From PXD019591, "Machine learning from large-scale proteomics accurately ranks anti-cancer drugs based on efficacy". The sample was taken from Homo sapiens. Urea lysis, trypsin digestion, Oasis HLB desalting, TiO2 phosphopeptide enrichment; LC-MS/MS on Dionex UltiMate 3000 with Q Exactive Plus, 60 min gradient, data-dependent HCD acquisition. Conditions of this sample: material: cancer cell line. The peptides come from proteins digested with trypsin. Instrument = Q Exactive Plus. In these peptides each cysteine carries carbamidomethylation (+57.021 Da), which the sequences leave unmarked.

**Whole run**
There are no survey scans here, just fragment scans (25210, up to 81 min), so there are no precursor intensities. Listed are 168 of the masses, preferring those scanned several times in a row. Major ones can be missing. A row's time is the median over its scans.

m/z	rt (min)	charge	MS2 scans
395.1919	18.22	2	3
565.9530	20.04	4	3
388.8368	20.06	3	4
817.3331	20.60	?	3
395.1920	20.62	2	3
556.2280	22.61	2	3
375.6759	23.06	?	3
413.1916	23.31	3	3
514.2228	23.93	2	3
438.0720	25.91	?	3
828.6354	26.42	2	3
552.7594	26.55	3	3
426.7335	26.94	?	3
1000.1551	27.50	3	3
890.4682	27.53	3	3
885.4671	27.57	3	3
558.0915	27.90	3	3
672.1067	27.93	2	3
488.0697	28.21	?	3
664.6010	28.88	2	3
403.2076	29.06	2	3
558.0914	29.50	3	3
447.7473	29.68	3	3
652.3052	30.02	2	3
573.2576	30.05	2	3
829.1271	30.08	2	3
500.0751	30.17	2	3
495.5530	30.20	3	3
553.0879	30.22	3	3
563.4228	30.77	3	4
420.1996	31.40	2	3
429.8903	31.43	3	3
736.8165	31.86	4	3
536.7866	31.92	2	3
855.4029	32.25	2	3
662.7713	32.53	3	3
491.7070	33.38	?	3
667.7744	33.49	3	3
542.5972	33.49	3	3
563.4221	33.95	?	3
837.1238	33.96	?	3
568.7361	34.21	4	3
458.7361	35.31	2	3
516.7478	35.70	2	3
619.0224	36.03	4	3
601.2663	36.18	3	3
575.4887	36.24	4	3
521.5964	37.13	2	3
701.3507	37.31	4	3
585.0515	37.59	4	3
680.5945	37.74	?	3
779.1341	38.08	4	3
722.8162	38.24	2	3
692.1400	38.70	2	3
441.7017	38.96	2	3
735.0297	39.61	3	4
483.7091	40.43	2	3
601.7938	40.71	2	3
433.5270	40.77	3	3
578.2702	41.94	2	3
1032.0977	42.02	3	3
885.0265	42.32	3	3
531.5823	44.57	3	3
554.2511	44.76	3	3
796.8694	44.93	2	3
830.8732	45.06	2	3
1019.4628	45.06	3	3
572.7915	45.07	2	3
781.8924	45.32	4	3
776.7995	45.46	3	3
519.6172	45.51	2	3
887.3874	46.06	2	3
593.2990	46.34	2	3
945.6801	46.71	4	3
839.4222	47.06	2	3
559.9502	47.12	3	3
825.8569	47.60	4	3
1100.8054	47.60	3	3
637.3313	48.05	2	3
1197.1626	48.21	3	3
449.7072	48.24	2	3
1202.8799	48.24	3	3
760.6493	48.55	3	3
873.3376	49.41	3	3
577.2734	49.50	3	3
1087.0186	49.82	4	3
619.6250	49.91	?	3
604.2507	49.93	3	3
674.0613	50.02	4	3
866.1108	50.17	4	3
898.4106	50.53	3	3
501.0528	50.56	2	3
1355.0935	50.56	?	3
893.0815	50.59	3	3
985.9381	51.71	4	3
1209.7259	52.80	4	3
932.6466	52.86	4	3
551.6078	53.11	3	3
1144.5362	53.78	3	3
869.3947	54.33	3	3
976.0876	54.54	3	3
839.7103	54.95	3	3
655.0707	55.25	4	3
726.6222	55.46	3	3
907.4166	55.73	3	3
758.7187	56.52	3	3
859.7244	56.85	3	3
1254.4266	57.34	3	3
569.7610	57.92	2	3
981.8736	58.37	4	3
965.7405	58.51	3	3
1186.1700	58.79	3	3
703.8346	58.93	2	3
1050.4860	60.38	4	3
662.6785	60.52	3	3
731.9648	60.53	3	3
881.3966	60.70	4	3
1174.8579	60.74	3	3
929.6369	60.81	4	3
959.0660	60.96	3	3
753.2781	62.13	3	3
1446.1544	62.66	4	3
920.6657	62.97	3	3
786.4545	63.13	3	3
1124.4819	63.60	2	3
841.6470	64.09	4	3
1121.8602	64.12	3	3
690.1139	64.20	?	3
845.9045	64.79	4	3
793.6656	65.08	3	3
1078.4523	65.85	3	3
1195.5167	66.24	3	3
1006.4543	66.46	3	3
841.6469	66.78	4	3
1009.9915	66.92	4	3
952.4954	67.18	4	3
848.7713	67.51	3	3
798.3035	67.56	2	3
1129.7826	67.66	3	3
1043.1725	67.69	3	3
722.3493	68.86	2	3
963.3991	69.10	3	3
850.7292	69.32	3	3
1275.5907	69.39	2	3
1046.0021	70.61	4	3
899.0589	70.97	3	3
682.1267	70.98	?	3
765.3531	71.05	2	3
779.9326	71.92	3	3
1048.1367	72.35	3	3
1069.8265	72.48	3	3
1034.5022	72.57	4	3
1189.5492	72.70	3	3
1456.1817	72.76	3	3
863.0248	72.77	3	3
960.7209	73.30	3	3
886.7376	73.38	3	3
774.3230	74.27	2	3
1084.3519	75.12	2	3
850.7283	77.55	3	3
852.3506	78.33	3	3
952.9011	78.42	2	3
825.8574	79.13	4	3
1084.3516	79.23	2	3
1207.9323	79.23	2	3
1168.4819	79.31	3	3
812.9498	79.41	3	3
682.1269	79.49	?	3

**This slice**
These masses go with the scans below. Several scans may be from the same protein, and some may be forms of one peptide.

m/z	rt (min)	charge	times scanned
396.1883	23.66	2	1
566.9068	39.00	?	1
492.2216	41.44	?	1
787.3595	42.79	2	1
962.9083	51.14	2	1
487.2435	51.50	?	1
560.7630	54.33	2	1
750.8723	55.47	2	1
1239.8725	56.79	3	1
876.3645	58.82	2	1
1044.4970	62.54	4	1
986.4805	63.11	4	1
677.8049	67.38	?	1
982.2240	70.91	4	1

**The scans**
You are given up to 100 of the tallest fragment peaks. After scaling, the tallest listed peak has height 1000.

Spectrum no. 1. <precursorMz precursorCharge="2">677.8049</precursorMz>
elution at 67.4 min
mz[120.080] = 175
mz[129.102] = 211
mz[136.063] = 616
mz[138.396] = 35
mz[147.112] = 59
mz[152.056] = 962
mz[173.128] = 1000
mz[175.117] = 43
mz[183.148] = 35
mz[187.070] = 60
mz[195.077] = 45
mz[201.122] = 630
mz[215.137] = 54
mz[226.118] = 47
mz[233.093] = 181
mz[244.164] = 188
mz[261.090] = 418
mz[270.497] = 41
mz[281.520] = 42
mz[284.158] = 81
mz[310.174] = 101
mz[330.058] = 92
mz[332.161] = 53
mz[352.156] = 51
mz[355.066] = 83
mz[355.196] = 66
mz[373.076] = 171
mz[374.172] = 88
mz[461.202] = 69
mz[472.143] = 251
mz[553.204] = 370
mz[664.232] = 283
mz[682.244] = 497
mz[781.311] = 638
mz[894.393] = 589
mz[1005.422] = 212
Peak annotations: 147.112 y1 +K, 310.174 y2 +Y, 553.204 y3 +Y(+79.97), 682.244 y4 +E, 781.311 y5 +V, 894.393 y6 +L, 201.122 b2 +SL, 332.161 b3 +M, 461.202 b4 +E, 129.102 y1-H2O, 664.232 y4-H2O, 1005.422 y7-H2O, 173.128 a2, 233.093 ME-CO internal, 261.090 ME internal, 355.066 EY(+79.97)-H2O internal, 373.076 EY(+79.97) internal, 374.172 LME internal, 472.143 VEY(+79.97) internal
Candidate: SLMELVEY(+79.97)YK (probable, 85%); else SLMELVEYY(+79.97)K (outside chance, 10%)
Protein: Guanine nucleotide exchange factor VAV3 (VAV3, Q9UKW4)

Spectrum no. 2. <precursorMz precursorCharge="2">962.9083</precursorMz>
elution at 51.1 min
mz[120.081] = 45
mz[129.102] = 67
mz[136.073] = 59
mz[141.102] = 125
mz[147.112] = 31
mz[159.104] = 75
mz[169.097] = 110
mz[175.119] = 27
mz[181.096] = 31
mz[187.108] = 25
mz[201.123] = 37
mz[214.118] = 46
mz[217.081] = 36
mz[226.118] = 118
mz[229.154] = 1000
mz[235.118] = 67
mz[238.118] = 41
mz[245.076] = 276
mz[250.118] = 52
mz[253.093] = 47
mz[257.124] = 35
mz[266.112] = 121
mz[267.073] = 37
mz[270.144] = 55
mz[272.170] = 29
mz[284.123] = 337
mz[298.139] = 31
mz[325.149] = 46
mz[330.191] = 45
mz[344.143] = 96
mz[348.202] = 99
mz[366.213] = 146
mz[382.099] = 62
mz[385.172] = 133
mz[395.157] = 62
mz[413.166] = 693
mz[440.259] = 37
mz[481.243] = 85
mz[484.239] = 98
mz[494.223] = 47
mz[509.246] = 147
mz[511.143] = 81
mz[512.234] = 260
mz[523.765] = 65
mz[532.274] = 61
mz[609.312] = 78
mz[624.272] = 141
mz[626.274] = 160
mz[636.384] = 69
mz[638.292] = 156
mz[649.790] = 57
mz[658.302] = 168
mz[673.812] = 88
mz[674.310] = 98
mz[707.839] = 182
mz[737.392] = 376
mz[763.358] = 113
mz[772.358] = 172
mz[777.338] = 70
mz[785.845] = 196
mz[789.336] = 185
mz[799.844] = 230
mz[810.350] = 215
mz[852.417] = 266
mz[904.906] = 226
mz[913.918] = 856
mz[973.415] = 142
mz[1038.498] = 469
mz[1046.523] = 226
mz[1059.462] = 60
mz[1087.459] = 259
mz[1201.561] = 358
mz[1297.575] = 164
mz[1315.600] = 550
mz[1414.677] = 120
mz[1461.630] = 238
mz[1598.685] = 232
Peak annotations: 229.154 y2 +PI, 366.213 y3 +H, 481.243 y4 +D, 737.392 y6 +KQ, 852.417 y7 +D, 1038.498 y8 +W, 1201.561 y9 +Y, 1315.600 y10 +N, 658.302 y10²⁺, 1414.677 y11 +V, 707.839 y11²⁺, 772.358 y12²⁺ +E, 267.073 b2 +S(+79.97)V, 382.099 b3 +D, 511.143 b4 +E, 348.202 y3-H2O, 649.790 y10-NH3²⁺, 763.358 y12-H2O²⁺, 169.097 b2-H3PO4, 284.123 b3-H3PO4, 413.166 b4-H3PO4, 512.234 b5-H3PO4, 626.274 b6-H3PO4, 789.336 b7-H3PO4, 1461.630 b12-H3PO4, 1598.685 b13-H3PO4, 799.844 b13-H3PO4²⁺, 913.918 p-H3PO4²⁺, 214.118 VN internal, 217.081 DE-CO internal, 235.118 HP internal, 245.076 DE internal, 253.093 DH internal, 344.143 VDE internal, 509.246 KQDH internal, 136.073 Imm-Y
Candidate: S(+79.97)VDEVNYWDKQDHPI (secure, 99%)
Protein: 2-oxoisovalerate dehydrogenase subunit alpha, mitochondrial (BCKDHA, P12694)

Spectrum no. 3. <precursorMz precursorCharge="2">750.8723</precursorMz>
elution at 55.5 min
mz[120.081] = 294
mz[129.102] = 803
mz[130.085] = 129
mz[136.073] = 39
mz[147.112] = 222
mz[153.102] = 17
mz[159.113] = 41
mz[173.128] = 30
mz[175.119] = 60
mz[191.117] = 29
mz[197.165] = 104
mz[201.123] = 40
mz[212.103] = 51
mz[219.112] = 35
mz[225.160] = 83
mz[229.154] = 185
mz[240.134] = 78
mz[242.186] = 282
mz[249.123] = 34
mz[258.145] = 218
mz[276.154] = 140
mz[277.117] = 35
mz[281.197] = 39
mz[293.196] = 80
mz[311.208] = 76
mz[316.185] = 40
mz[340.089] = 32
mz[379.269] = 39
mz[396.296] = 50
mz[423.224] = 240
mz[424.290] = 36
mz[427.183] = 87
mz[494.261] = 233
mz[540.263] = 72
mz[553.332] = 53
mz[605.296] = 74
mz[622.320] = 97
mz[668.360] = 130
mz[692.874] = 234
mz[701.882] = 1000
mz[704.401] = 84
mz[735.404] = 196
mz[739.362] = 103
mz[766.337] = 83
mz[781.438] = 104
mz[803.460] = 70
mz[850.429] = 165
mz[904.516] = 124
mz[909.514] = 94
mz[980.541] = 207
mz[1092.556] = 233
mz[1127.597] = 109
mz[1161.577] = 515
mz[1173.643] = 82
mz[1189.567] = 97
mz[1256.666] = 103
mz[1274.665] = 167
Peak annotations: 147.112 y1 +K, 276.154 y2 +E, 423.224 y3 +F, 494.261 y4 +A, 622.320 y5 +Q, 735.404 y6 +I, 850.429 y7 +D, 1092.556 y9 +LE, 242.186 b2 +KI, 766.337 b6, 129.102 y1-H2O, 130.085 y1-NH3, 258.145 y2-H2O, 605.296 y5-NH3, 1161.577 y10-H3PO4, 1274.665 y11-H3PO4, 225.160 b2-NH3, 311.208 b3-H3PO4, 424.290 b4-H3PO4, 553.332 b5-H3PO4, 668.360 b6-H3PO4, 781.438 b7-H3PO4, 980.541 b9-H3PO4, 701.882 p-H3PO4²⁺, 191.117 AF-CO internal, 219.112 AF internal, 249.123 FE-CO internal, 277.117 FE internal, 120.081 Imm-F
Candidate: KIS(+79.97)LEDIQAFEK (secure, 99%)
Protein: DnaJ homolog subfamily C member 9 (DNAJC9, Q8WXX5)

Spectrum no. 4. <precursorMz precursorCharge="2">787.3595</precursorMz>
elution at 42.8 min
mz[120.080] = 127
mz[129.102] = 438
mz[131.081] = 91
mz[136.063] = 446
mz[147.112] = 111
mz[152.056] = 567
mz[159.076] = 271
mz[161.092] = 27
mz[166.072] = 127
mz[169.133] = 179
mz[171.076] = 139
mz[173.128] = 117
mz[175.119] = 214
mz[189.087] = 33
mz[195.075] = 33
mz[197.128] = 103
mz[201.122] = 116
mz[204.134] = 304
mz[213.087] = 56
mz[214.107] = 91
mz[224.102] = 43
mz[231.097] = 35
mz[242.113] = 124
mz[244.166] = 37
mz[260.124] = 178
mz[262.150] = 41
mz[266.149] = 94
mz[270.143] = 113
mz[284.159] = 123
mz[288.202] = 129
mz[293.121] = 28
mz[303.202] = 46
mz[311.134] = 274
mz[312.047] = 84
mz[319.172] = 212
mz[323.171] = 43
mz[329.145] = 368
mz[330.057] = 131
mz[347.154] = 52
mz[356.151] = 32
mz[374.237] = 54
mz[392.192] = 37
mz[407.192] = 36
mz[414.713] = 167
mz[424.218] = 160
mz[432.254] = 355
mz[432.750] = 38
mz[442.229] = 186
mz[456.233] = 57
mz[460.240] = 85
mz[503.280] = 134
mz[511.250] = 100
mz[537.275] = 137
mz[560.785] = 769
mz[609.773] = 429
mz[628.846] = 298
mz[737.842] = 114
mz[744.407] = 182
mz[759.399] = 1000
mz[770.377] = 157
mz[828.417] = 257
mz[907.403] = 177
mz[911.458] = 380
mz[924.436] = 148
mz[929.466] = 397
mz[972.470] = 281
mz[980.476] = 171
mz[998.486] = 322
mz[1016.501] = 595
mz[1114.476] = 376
Peak annotations: 175.119 y1 +R, 262.150 y2 +S, 319.172 y3 +G, 432.254 y4 +L, 759.399 y7 +PTE, 1114.476 y10 +STS(+79.97), 159.076 b2 +SA, 260.124 b3 +T, 347.154 b4 +S, 460.240 b5 +L, 828.417 y8-H3PO4, 414.713 y8-H3PO4²⁺, 929.466 y9-H3PO4, 1016.501 y10-H3PO4, 242.113 b3-H2O, 329.145 b4-H2O, 442.229 b5-H2O, 131.081 a2
Candidate: SATSLSTS(+79.97)PTELGSR (secure, 99%)
Protein: Protein PRRC2B (PRRC2B, Q5JSZ5)

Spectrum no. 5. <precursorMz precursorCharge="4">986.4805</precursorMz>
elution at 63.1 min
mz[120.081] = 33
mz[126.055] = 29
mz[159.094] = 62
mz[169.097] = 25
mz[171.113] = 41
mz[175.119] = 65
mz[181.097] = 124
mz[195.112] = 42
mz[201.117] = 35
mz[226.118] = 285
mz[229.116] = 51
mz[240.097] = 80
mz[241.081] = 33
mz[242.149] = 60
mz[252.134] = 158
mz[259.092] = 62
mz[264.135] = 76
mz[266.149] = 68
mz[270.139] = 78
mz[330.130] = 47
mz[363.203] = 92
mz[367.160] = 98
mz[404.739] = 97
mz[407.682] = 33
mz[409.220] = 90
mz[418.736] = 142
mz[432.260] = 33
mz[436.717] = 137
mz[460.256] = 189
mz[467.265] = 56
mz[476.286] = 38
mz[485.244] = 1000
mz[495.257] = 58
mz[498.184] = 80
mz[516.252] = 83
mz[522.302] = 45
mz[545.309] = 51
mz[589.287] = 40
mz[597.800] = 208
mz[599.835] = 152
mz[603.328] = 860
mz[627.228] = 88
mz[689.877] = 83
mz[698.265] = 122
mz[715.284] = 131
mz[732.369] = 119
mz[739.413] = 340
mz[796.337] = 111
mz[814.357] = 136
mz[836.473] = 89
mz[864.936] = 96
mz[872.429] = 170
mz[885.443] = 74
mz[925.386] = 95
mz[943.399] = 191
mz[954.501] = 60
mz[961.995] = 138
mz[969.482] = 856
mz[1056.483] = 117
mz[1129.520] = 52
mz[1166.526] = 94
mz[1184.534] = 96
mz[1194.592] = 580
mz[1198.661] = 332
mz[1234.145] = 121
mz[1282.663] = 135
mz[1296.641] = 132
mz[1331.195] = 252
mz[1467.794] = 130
Peak annotations: 175.119 y1 +R, 603.328 y5, 872.429 y8 +PGD, 436.717 y8²⁺, 969.482 y9 +P, 485.244 y9²⁺, 1194.592 y11 +PQ, 597.800 y11²⁺, 732.369 y14²⁺ +PTA, 864.936 y17²⁺ +PPA, 961.995 y19²⁺ +PP, 715.284 b6, 814.357 b7 +V, 943.399 b8 +E, 1056.483 b9 +L, 1184.534 b10 +Q, 589.287 y11-NH3²⁺, 1234.145 y25-H3PO4²⁺, 1282.663 y26-H3PO4²⁺, 1331.195 y27-H3PO4²⁺, 240.097 b2-NH3, 498.184 b4-NH3, 627.228 b5-NH3, 698.265 b6-NH3, 925.386 b8-H2O, 1166.526 b10-H2O, 169.097 PA internal, 171.113 AV internal, 195.112 PP internal, 226.118 QP internal, 229.116 VE internal, 241.081 EE-H2O internal, 242.149 LQ internal, 252.134 PPG internal, 259.092 EE internal, 266.149 PPA internal, 330.130 EEA internal, 363.203 PPPA internal, 367.160 PPGD internal, 460.256 PPPPA internal, 476.286 PPAPL internal, 495.257 PTAPQ internal
Candidate: QQEEEAVELQPPPPAPLS(+79.97)PPPPAPTAPQPPGDPLMSR (probable, 90%)
Protein: Phostensin (PPP1R18, Q6NYC8)

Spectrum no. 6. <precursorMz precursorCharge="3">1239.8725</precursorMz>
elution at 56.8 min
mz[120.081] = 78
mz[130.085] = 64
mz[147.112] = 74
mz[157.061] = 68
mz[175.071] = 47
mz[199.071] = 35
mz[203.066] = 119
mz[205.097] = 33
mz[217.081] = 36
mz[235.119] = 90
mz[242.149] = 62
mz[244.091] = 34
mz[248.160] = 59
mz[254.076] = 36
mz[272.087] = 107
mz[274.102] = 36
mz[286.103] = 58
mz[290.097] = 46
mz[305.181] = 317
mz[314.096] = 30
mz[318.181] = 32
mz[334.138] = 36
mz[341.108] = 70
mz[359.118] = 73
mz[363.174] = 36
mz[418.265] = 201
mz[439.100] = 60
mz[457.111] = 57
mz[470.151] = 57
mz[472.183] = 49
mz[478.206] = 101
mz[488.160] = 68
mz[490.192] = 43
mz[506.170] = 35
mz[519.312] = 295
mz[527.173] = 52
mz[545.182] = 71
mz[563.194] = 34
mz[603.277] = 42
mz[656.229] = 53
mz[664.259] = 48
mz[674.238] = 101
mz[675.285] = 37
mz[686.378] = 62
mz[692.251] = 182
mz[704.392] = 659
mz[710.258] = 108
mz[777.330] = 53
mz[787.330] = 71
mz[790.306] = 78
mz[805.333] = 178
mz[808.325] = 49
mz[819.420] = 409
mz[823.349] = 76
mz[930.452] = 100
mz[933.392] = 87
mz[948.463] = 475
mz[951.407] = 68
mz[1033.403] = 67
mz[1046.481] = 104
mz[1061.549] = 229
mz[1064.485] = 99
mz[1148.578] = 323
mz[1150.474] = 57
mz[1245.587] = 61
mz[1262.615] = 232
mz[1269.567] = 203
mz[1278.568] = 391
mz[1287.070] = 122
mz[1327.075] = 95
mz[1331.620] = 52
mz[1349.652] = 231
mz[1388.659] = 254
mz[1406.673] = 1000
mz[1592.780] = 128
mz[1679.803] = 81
Peak annotations: 147.112 y1 +K, 248.160 y2 +T, 305.181 y3 +G, 418.265 y4 +L, 519.312 y5 +T, 704.392 y7 +GQ, 819.420 y8 +D, 948.463 y9 +E, 1061.549 y10 +L, 1148.578 y11 +S, 1262.615 y12 +N, 1349.652 y13 +S, 1406.673 y14 +G, 1592.780 y16 +SV, 1679.803 y17 +S, 203.066 b2 +SD, 290.097 b3 +S, 506.170 b5 +SE, 563.194 b6 +G, 710.258 b7 +F, 823.349 b8 +L, 951.407 b9 +Q, 1064.485 b10 +L, 130.085 y1-NH3, 686.378 y7-H2O, 930.452 y9-H2O, 1245.587 y12-NH3, 1388.659 y14-H2O, 1278.568 y25-H3PO4²⁺, 272.087 b3-H2O, 359.118 b4-H2O, 488.160 b5-H2O, 545.182 b6-H2O, 692.251 b7-H2O, 805.333 b8-H2O, 933.392 b9-H2O, 1046.481 b10-H2O, 175.071 a2, 199.071 SE-H2O internal, 205.097 GF internal, 217.081 SE internal, 235.119 PH internal, 242.149 LQ internal, 244.091 QD internal, 274.102 SEG internal, 318.181 GFL internal, 334.138 EGF internal, 363.174 PHQ internal, 478.206 PHQD internal, 120.081 Imm-F
Candidate: SDSSEGFLQLPHQDS(+79.97)QDSSSVGSNSLEDGQTLGTK (favoured, 75%); else SDSSEGFLQLPHQDSQDS(+79.97)SSVGSNSLEDGQTLGTK (outside chance, 20%)
Protein: Girdin (CCDC88A, Q3V6T2)

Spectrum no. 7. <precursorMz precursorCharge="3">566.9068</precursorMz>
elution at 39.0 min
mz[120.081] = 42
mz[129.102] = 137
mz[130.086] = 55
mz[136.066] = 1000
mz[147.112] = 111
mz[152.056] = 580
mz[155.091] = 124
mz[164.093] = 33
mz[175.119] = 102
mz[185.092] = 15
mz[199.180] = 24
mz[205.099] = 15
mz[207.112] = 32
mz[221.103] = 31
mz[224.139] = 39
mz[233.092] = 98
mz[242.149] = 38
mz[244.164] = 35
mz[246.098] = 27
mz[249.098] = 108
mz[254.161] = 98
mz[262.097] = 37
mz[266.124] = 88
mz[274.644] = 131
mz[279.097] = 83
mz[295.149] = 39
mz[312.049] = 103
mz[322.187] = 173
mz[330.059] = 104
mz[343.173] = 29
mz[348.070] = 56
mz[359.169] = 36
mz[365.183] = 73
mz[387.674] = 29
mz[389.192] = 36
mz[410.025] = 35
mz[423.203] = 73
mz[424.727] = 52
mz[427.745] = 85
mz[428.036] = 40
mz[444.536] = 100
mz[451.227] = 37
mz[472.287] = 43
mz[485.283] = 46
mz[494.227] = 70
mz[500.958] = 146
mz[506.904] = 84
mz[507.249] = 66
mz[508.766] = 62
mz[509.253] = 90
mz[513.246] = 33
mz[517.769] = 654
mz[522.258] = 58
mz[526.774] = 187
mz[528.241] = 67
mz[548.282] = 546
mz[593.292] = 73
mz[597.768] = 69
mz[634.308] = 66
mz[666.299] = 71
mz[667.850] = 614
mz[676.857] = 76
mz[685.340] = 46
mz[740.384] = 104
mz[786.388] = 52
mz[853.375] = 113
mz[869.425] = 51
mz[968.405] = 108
Peak annotations: 175.119 y1 +R, 322.187 y2 +F, 451.227 y3 +E, 548.282 y4 +P, 274.644 y4²⁺, 685.340 y5 +H, 343.173 y5²⁺, 786.388 y6 +T, 597.768 y9²⁺ +NFM(+15.99), 666.299 y10²⁺ +H, 444.536 y10³⁺, 869.425 y7-CH4SO, 120.081 Imm-F
Candidate: S(+79.97)SIHNFM(+15.99)THPEFR (uncertain, 60%); else SS(+79.97)IHNFM(+15.99)THPEFR (uncertain, 40%)
Protein: Plasma membrane calcium-transporting ATPase 1 (ATP2B1, P20020)

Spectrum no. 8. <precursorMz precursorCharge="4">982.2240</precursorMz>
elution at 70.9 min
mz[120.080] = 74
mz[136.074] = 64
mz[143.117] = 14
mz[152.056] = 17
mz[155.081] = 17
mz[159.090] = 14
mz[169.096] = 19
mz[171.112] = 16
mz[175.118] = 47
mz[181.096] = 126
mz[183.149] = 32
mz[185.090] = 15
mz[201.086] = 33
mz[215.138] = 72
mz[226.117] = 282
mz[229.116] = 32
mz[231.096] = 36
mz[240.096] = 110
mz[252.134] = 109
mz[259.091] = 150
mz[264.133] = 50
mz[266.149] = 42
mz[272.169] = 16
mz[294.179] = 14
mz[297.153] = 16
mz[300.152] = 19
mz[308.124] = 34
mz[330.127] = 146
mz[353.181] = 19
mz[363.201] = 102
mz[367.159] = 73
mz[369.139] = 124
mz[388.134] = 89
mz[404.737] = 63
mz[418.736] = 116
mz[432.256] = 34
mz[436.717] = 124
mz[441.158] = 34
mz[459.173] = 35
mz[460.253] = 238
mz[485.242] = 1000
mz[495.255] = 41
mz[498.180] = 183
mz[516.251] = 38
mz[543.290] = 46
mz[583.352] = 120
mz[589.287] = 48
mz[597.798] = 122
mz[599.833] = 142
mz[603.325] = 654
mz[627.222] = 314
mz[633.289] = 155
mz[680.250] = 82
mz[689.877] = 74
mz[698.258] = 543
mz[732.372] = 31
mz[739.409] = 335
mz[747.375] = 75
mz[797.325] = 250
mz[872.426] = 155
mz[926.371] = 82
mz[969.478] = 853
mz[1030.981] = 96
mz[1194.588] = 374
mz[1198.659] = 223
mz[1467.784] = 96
Compared with scan 5, the neutral mass is about 17.03 Da lighter. Shared peaks include scan 5's y5, y8, y8²⁺, y9, y9²⁺, y11, y11²⁺ and y14²⁺. Shifted by that mass: that scan's b6 to 698.258, b7 to 797.325, b8 to 926.371.
Peak annotations: 175.118 y1 +R, 603.325 y5, 872.426 y8 +PGD, 436.717 y8²⁺, 969.478 y9 +P, 485.242 y9²⁺, 1194.588 y11 +PQ, 597.798 y11²⁺, 732.372 y14²⁺ +PTA, 240.096 b2 +(-17.03)-QQ, 369.139 b3 +E, 498.180 b4 +E, 627.222 b5 +E, 698.258 b6 +A, 797.325 b7 +V, 926.371 b8 +E, 589.287 y11-NH3²⁺, 680.250 b6-H2O, 143.117 AV-CO internal, 155.081 PG internal, 169.096 PA internal, 171.112 AV internal, 201.086 EA internal, 226.117 QP internal, 229.116 VE internal, 231.096 EE-CO internal, 252.134 PPG internal, 259.091 EE internal, 266.149 PPA internal, 297.153 APQ internal, 300.152 EAV internal, 330.127 EEA internal, 363.201 PPPA internal, 367.159 PPGD internal, 388.134 EEE internal, 459.173 EEEA internal, 460.253 PPPPA internal, 495.255 PTAPQ internal
Candidate: (-17.03)-QQEEEAVELQPPPPAPLS(+79.97)PPPPAPTAPQPPGDPLMSR (probable, 90%)
Protein: Phostensin (PPP1R18, Q6NYC8)

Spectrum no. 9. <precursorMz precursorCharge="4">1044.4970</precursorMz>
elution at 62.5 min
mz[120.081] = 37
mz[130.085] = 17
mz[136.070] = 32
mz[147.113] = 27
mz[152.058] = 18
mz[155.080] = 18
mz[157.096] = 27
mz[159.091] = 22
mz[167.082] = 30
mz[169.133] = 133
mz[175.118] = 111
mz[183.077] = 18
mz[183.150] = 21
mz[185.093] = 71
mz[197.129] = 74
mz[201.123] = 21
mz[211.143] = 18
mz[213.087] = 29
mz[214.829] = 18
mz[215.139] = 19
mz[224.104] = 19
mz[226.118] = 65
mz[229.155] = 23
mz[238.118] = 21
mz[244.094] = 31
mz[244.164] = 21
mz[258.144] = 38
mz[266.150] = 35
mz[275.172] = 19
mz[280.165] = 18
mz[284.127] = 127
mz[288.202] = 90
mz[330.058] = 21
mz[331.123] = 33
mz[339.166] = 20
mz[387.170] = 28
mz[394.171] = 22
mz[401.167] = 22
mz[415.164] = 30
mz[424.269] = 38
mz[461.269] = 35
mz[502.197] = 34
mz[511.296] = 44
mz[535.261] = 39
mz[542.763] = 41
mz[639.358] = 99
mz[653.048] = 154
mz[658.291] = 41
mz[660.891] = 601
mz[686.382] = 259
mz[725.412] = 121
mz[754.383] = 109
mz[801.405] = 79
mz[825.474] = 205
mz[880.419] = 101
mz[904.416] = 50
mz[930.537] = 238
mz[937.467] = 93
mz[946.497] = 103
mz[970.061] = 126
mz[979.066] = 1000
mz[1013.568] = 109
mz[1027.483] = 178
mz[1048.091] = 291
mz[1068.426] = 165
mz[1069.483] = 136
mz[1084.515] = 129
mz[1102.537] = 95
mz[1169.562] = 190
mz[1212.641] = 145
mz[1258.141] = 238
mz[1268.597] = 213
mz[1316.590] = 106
Peak annotations: 175.118 y1 +R, 660.891 y12²⁺, 725.412 y13²⁺ +E, 825.474 y15²⁺ +TV, 930.537 y17²⁺ +PL, 979.066 y18²⁺ +P, 653.048 y18³⁺, 937.467 y26³⁺, 424.269 b4, 511.296 b5 +S, 639.358 b6 +Q, 970.061 y18-H2O²⁺, 1013.568 y19-H3PO4²⁺, 880.419 b9-NH3, 1027.483 b10-NH3, 1084.515 b11-NH3, 542.763 b11-NH3²⁺, 155.080 GP internal, 169.133 PV-CO internal, 183.150 PL-CO internal, 197.129 PV internal, 201.123 LS internal, 211.143 PL internal, 215.139 LT internal, 244.094 GGE internal, 331.123 SGGE internal, 120.081 Imm-F
Candidate: RGPLSQNGSFGPS(+79.97)PVSGGECS(+79.97)PPLTVEPPVRPLSATLNR (favoured, 65%); else RGPLSQNGSFGPSPVS(+79.97)GGECS(+79.97)PPLTVEPPVRPLSATLNR (outside chance, 15%); else something else (outside chance, 20%)
Protein: Transport and Golgi organization protein 1 homolog (MIA3, Q5JRA6), if the peptide is right

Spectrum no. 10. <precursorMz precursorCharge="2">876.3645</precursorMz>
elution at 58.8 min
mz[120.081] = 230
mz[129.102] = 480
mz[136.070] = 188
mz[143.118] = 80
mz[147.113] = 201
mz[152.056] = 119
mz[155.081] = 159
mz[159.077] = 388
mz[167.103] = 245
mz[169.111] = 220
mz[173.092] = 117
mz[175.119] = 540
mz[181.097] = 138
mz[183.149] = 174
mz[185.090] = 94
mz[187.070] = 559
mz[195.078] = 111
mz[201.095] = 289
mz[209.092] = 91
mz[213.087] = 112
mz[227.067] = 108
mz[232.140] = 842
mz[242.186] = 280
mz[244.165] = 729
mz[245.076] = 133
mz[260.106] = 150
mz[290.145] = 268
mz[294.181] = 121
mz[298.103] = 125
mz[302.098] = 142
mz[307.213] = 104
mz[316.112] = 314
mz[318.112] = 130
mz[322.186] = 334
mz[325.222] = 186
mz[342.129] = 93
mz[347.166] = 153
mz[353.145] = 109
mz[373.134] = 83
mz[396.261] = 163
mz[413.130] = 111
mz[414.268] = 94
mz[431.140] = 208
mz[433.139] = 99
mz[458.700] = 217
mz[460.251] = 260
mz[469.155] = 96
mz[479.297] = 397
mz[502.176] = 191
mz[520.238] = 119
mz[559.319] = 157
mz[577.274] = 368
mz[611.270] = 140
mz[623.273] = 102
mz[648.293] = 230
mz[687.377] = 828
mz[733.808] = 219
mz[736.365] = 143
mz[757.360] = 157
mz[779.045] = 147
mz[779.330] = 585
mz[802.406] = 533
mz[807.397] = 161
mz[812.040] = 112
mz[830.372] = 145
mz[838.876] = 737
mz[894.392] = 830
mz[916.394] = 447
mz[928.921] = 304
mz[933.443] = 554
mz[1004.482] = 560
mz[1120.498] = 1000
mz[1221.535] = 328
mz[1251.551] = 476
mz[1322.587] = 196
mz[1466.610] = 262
Peak annotations: 175.119 y1 +R, 232.140 y2 +G, 347.166 y3 +D, 460.251 y4 +L, 559.319 y5 +V, 687.377 y7 +GA, 802.406 y8 +D, 933.443 y9 +M, 1004.482 y10 +A, 187.070 b2 +DA, 316.112 b3 +E, 431.140 b4 +D, 502.176 b5 +A, 298.103 b3-H2O, 413.130 b4-H2O, 159.077 a2, 318.112 DAM internal, 433.139 DAMD internal
Candidate: DAEDAMDAMDGAVLDGR (secure, 99%)
Protein: Serine/arginine-rich splicing factor 2 (SRSF2, Q01130)

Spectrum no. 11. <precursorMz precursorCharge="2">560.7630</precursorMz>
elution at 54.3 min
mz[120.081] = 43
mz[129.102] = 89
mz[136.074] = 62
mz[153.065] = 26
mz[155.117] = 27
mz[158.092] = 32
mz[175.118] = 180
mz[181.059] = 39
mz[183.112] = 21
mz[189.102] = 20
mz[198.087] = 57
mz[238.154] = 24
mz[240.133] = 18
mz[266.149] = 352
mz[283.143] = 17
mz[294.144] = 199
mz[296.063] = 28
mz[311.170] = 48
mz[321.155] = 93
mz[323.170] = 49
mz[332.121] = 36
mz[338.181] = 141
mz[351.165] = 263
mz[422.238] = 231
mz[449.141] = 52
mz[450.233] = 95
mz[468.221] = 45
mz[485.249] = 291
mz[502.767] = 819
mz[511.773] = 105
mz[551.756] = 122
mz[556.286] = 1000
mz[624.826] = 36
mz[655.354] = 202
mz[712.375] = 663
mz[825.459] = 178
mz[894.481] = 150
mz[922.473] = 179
Peak annotations: 175.118 y1 +R, 338.181 y2 +Y, 485.249 y3 +F, 556.286 y4 +A, 655.354 y5 +V, 712.375 y6 +G, 825.459 y7 +L, 296.063 b2 +QS(+79.97), 158.092 y1-NH3, 321.155 y2-NH3, 468.221 y3-NH3, 894.481 y8-H3PO4, 198.087 b2-H3PO4, 311.170 b3-H3PO4, 449.141 b4-NH3, 511.773 p-H3PO4²⁺, 551.756 p-H2O²⁺, 120.081 Imm-F, 136.074 Imm-Y
Candidate: QS(+79.97)LGVAFYR (secure, 99%)
Protein: Ras-related protein Rab-7a (RAB7A, P51149)

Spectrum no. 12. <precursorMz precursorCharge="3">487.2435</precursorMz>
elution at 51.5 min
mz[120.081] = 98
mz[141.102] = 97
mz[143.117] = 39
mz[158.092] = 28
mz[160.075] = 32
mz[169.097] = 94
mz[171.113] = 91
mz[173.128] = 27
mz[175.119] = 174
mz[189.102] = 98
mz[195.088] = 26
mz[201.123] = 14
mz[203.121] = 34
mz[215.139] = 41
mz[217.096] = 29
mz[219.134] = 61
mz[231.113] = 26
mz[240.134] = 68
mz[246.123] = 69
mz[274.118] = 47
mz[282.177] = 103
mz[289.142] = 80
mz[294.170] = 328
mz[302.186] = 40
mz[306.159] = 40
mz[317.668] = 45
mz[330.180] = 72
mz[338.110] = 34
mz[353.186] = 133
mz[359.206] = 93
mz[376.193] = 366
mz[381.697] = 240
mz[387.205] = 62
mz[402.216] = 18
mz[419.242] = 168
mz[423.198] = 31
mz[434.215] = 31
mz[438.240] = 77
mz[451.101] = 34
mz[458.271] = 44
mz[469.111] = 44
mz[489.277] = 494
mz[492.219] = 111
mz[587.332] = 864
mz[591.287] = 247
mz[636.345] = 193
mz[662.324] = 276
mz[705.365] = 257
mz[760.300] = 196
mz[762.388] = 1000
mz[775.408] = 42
Peak annotations: 175.119 y1 +R, 306.159 y2 +M, 419.242 y3 +I, 587.332 y5 +PA, 294.170 y5²⁺, 423.198 b4, 760.300 b7 +S(+79.97)VA, 158.092 y1-NH3, 402.216 y3-NH3, 492.219 b5-H3PO4, 591.287 b6-H3PO4, 662.324 b7-H3PO4, 775.408 b8-H3PO4, 201.123 a2, 338.110 S(+79.97)VA internal
Candidate: VEHGS(+79.97)VALPAIMR (secure, 99%)
Protein: Talin-1 (TLN1, Q9Y490)

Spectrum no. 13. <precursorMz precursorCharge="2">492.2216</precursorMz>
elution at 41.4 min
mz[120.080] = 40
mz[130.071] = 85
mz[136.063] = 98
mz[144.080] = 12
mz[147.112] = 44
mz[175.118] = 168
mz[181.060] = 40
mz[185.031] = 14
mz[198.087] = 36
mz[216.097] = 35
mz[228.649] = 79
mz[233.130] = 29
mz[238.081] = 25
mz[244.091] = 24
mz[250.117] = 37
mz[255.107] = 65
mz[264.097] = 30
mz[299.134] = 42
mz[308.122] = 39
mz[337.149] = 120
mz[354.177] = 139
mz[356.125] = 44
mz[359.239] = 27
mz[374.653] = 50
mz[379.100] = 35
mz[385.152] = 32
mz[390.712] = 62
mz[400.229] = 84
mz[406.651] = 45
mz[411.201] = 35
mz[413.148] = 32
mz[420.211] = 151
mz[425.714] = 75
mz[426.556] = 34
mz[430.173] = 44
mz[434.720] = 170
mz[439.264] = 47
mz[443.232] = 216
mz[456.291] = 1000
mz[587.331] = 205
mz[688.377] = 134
Peak annotations: 175.118 y1 +R, 359.239 y3 +AL, 456.291 y4 +P, 228.649 y4²⁺, 587.331 y5 +M, 688.377 y6 +T, 439.264 y4-NH3, 198.087 b2-H3PO4, 299.134 b3-H3PO4, 379.100 b3-H2O, 430.173 b4-H3PO4, 443.232 p-H3PO4²⁺
Candidate: S(+79.97)QTMPALR (secure, 99%)
Protein: Dedicator of cytokinesis protein 11 (DOCK11, Q5JSL3)

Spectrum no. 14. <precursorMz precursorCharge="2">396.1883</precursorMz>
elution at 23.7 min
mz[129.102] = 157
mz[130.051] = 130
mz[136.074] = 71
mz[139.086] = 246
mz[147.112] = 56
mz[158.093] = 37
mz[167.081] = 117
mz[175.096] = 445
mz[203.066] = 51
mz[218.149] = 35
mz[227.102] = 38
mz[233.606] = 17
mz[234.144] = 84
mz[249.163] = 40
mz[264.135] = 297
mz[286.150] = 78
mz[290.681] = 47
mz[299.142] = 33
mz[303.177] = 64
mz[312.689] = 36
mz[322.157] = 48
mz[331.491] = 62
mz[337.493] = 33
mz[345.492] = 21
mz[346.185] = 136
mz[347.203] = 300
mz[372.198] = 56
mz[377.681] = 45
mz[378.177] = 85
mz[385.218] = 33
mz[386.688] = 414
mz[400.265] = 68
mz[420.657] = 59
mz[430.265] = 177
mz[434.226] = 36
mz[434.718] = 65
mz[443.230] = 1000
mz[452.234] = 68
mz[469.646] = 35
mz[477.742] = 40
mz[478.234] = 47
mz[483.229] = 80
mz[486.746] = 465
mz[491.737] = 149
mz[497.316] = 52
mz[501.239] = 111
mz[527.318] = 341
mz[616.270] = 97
Peak annotations: 147.112 y1 +K, 234.144 y2 +S, 430.265 y4 +PV, 527.318 y5 +P, 312.689 y6²⁺ +P, 129.102 y1-H2O, 167.081 b2-H3PO4, 264.135 b3-H3PO4, 347.203 p-H3PO4²⁺
Candidate: S(+79.97)PPPVSK (secure, 99%)
Protein: Serine/arginine-rich splicing factor 2 (SRSF2, Q01130) (or a close relative)

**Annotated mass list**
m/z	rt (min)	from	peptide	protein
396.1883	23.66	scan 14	S(+79.97)PPPVSK	SRSF2 (or a close relative)
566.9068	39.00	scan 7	S(+79.97)SIHNFM(+15.99)THPEFR (site uncertain)	ATP2B1
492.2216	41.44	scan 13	S(+79.97)QTMPALR	DOCK11
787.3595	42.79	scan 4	SATSLSTS(+79.97)PTELGSR	PRRC2B
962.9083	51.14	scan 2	S(+79.97)VDEVNYWDKQDHPI	BCKDHA
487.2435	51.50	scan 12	VEHGS(+79.97)VALPAIMR	TLN1
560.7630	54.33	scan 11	QS(+79.97)LGVAFYR	RAB7A
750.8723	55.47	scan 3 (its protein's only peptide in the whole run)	KIS(+79.97)LEDIQAFEK	DNAJC9 (rests on one peptide)
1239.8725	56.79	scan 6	SDSSEGFLQLPHQDS(+79.97)QDSSSVGSNSLEDGQTLGTK (site uncertain)	CCDC88A
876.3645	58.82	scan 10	DAEDAMDAMDGAVLDGR	SRSF2
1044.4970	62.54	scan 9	RGPLSQNGSFGPS(+79.97)PVSGGECS(+79.97)PPLTVEPPVRPLSATLNR (uncertain)	MIA3, if the peptide is right
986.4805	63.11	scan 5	QQEEEAVELQPPPPAPLS(+79.97)PPPPAPTAPQPPGDPLMSR	PPP1R18
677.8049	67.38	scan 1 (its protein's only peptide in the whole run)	SLMELVEY(+79.97)YK (site uncertain)	VAV3 (rests on one peptide)
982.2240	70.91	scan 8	(-17.03)-QQEEEAVELQPPPPAPLS(+79.97)PPPPAPTAPQPPGDPLMSR	PPP1R18

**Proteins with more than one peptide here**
- Scans 10 and 14: 2 peptides of Serine/arginine-rich splicing factor 2 (SRSF2, Q01130). These scans cover residues 67-83 and 191-197 of its 221 residues. 1 of the peptides could also come from a close relative.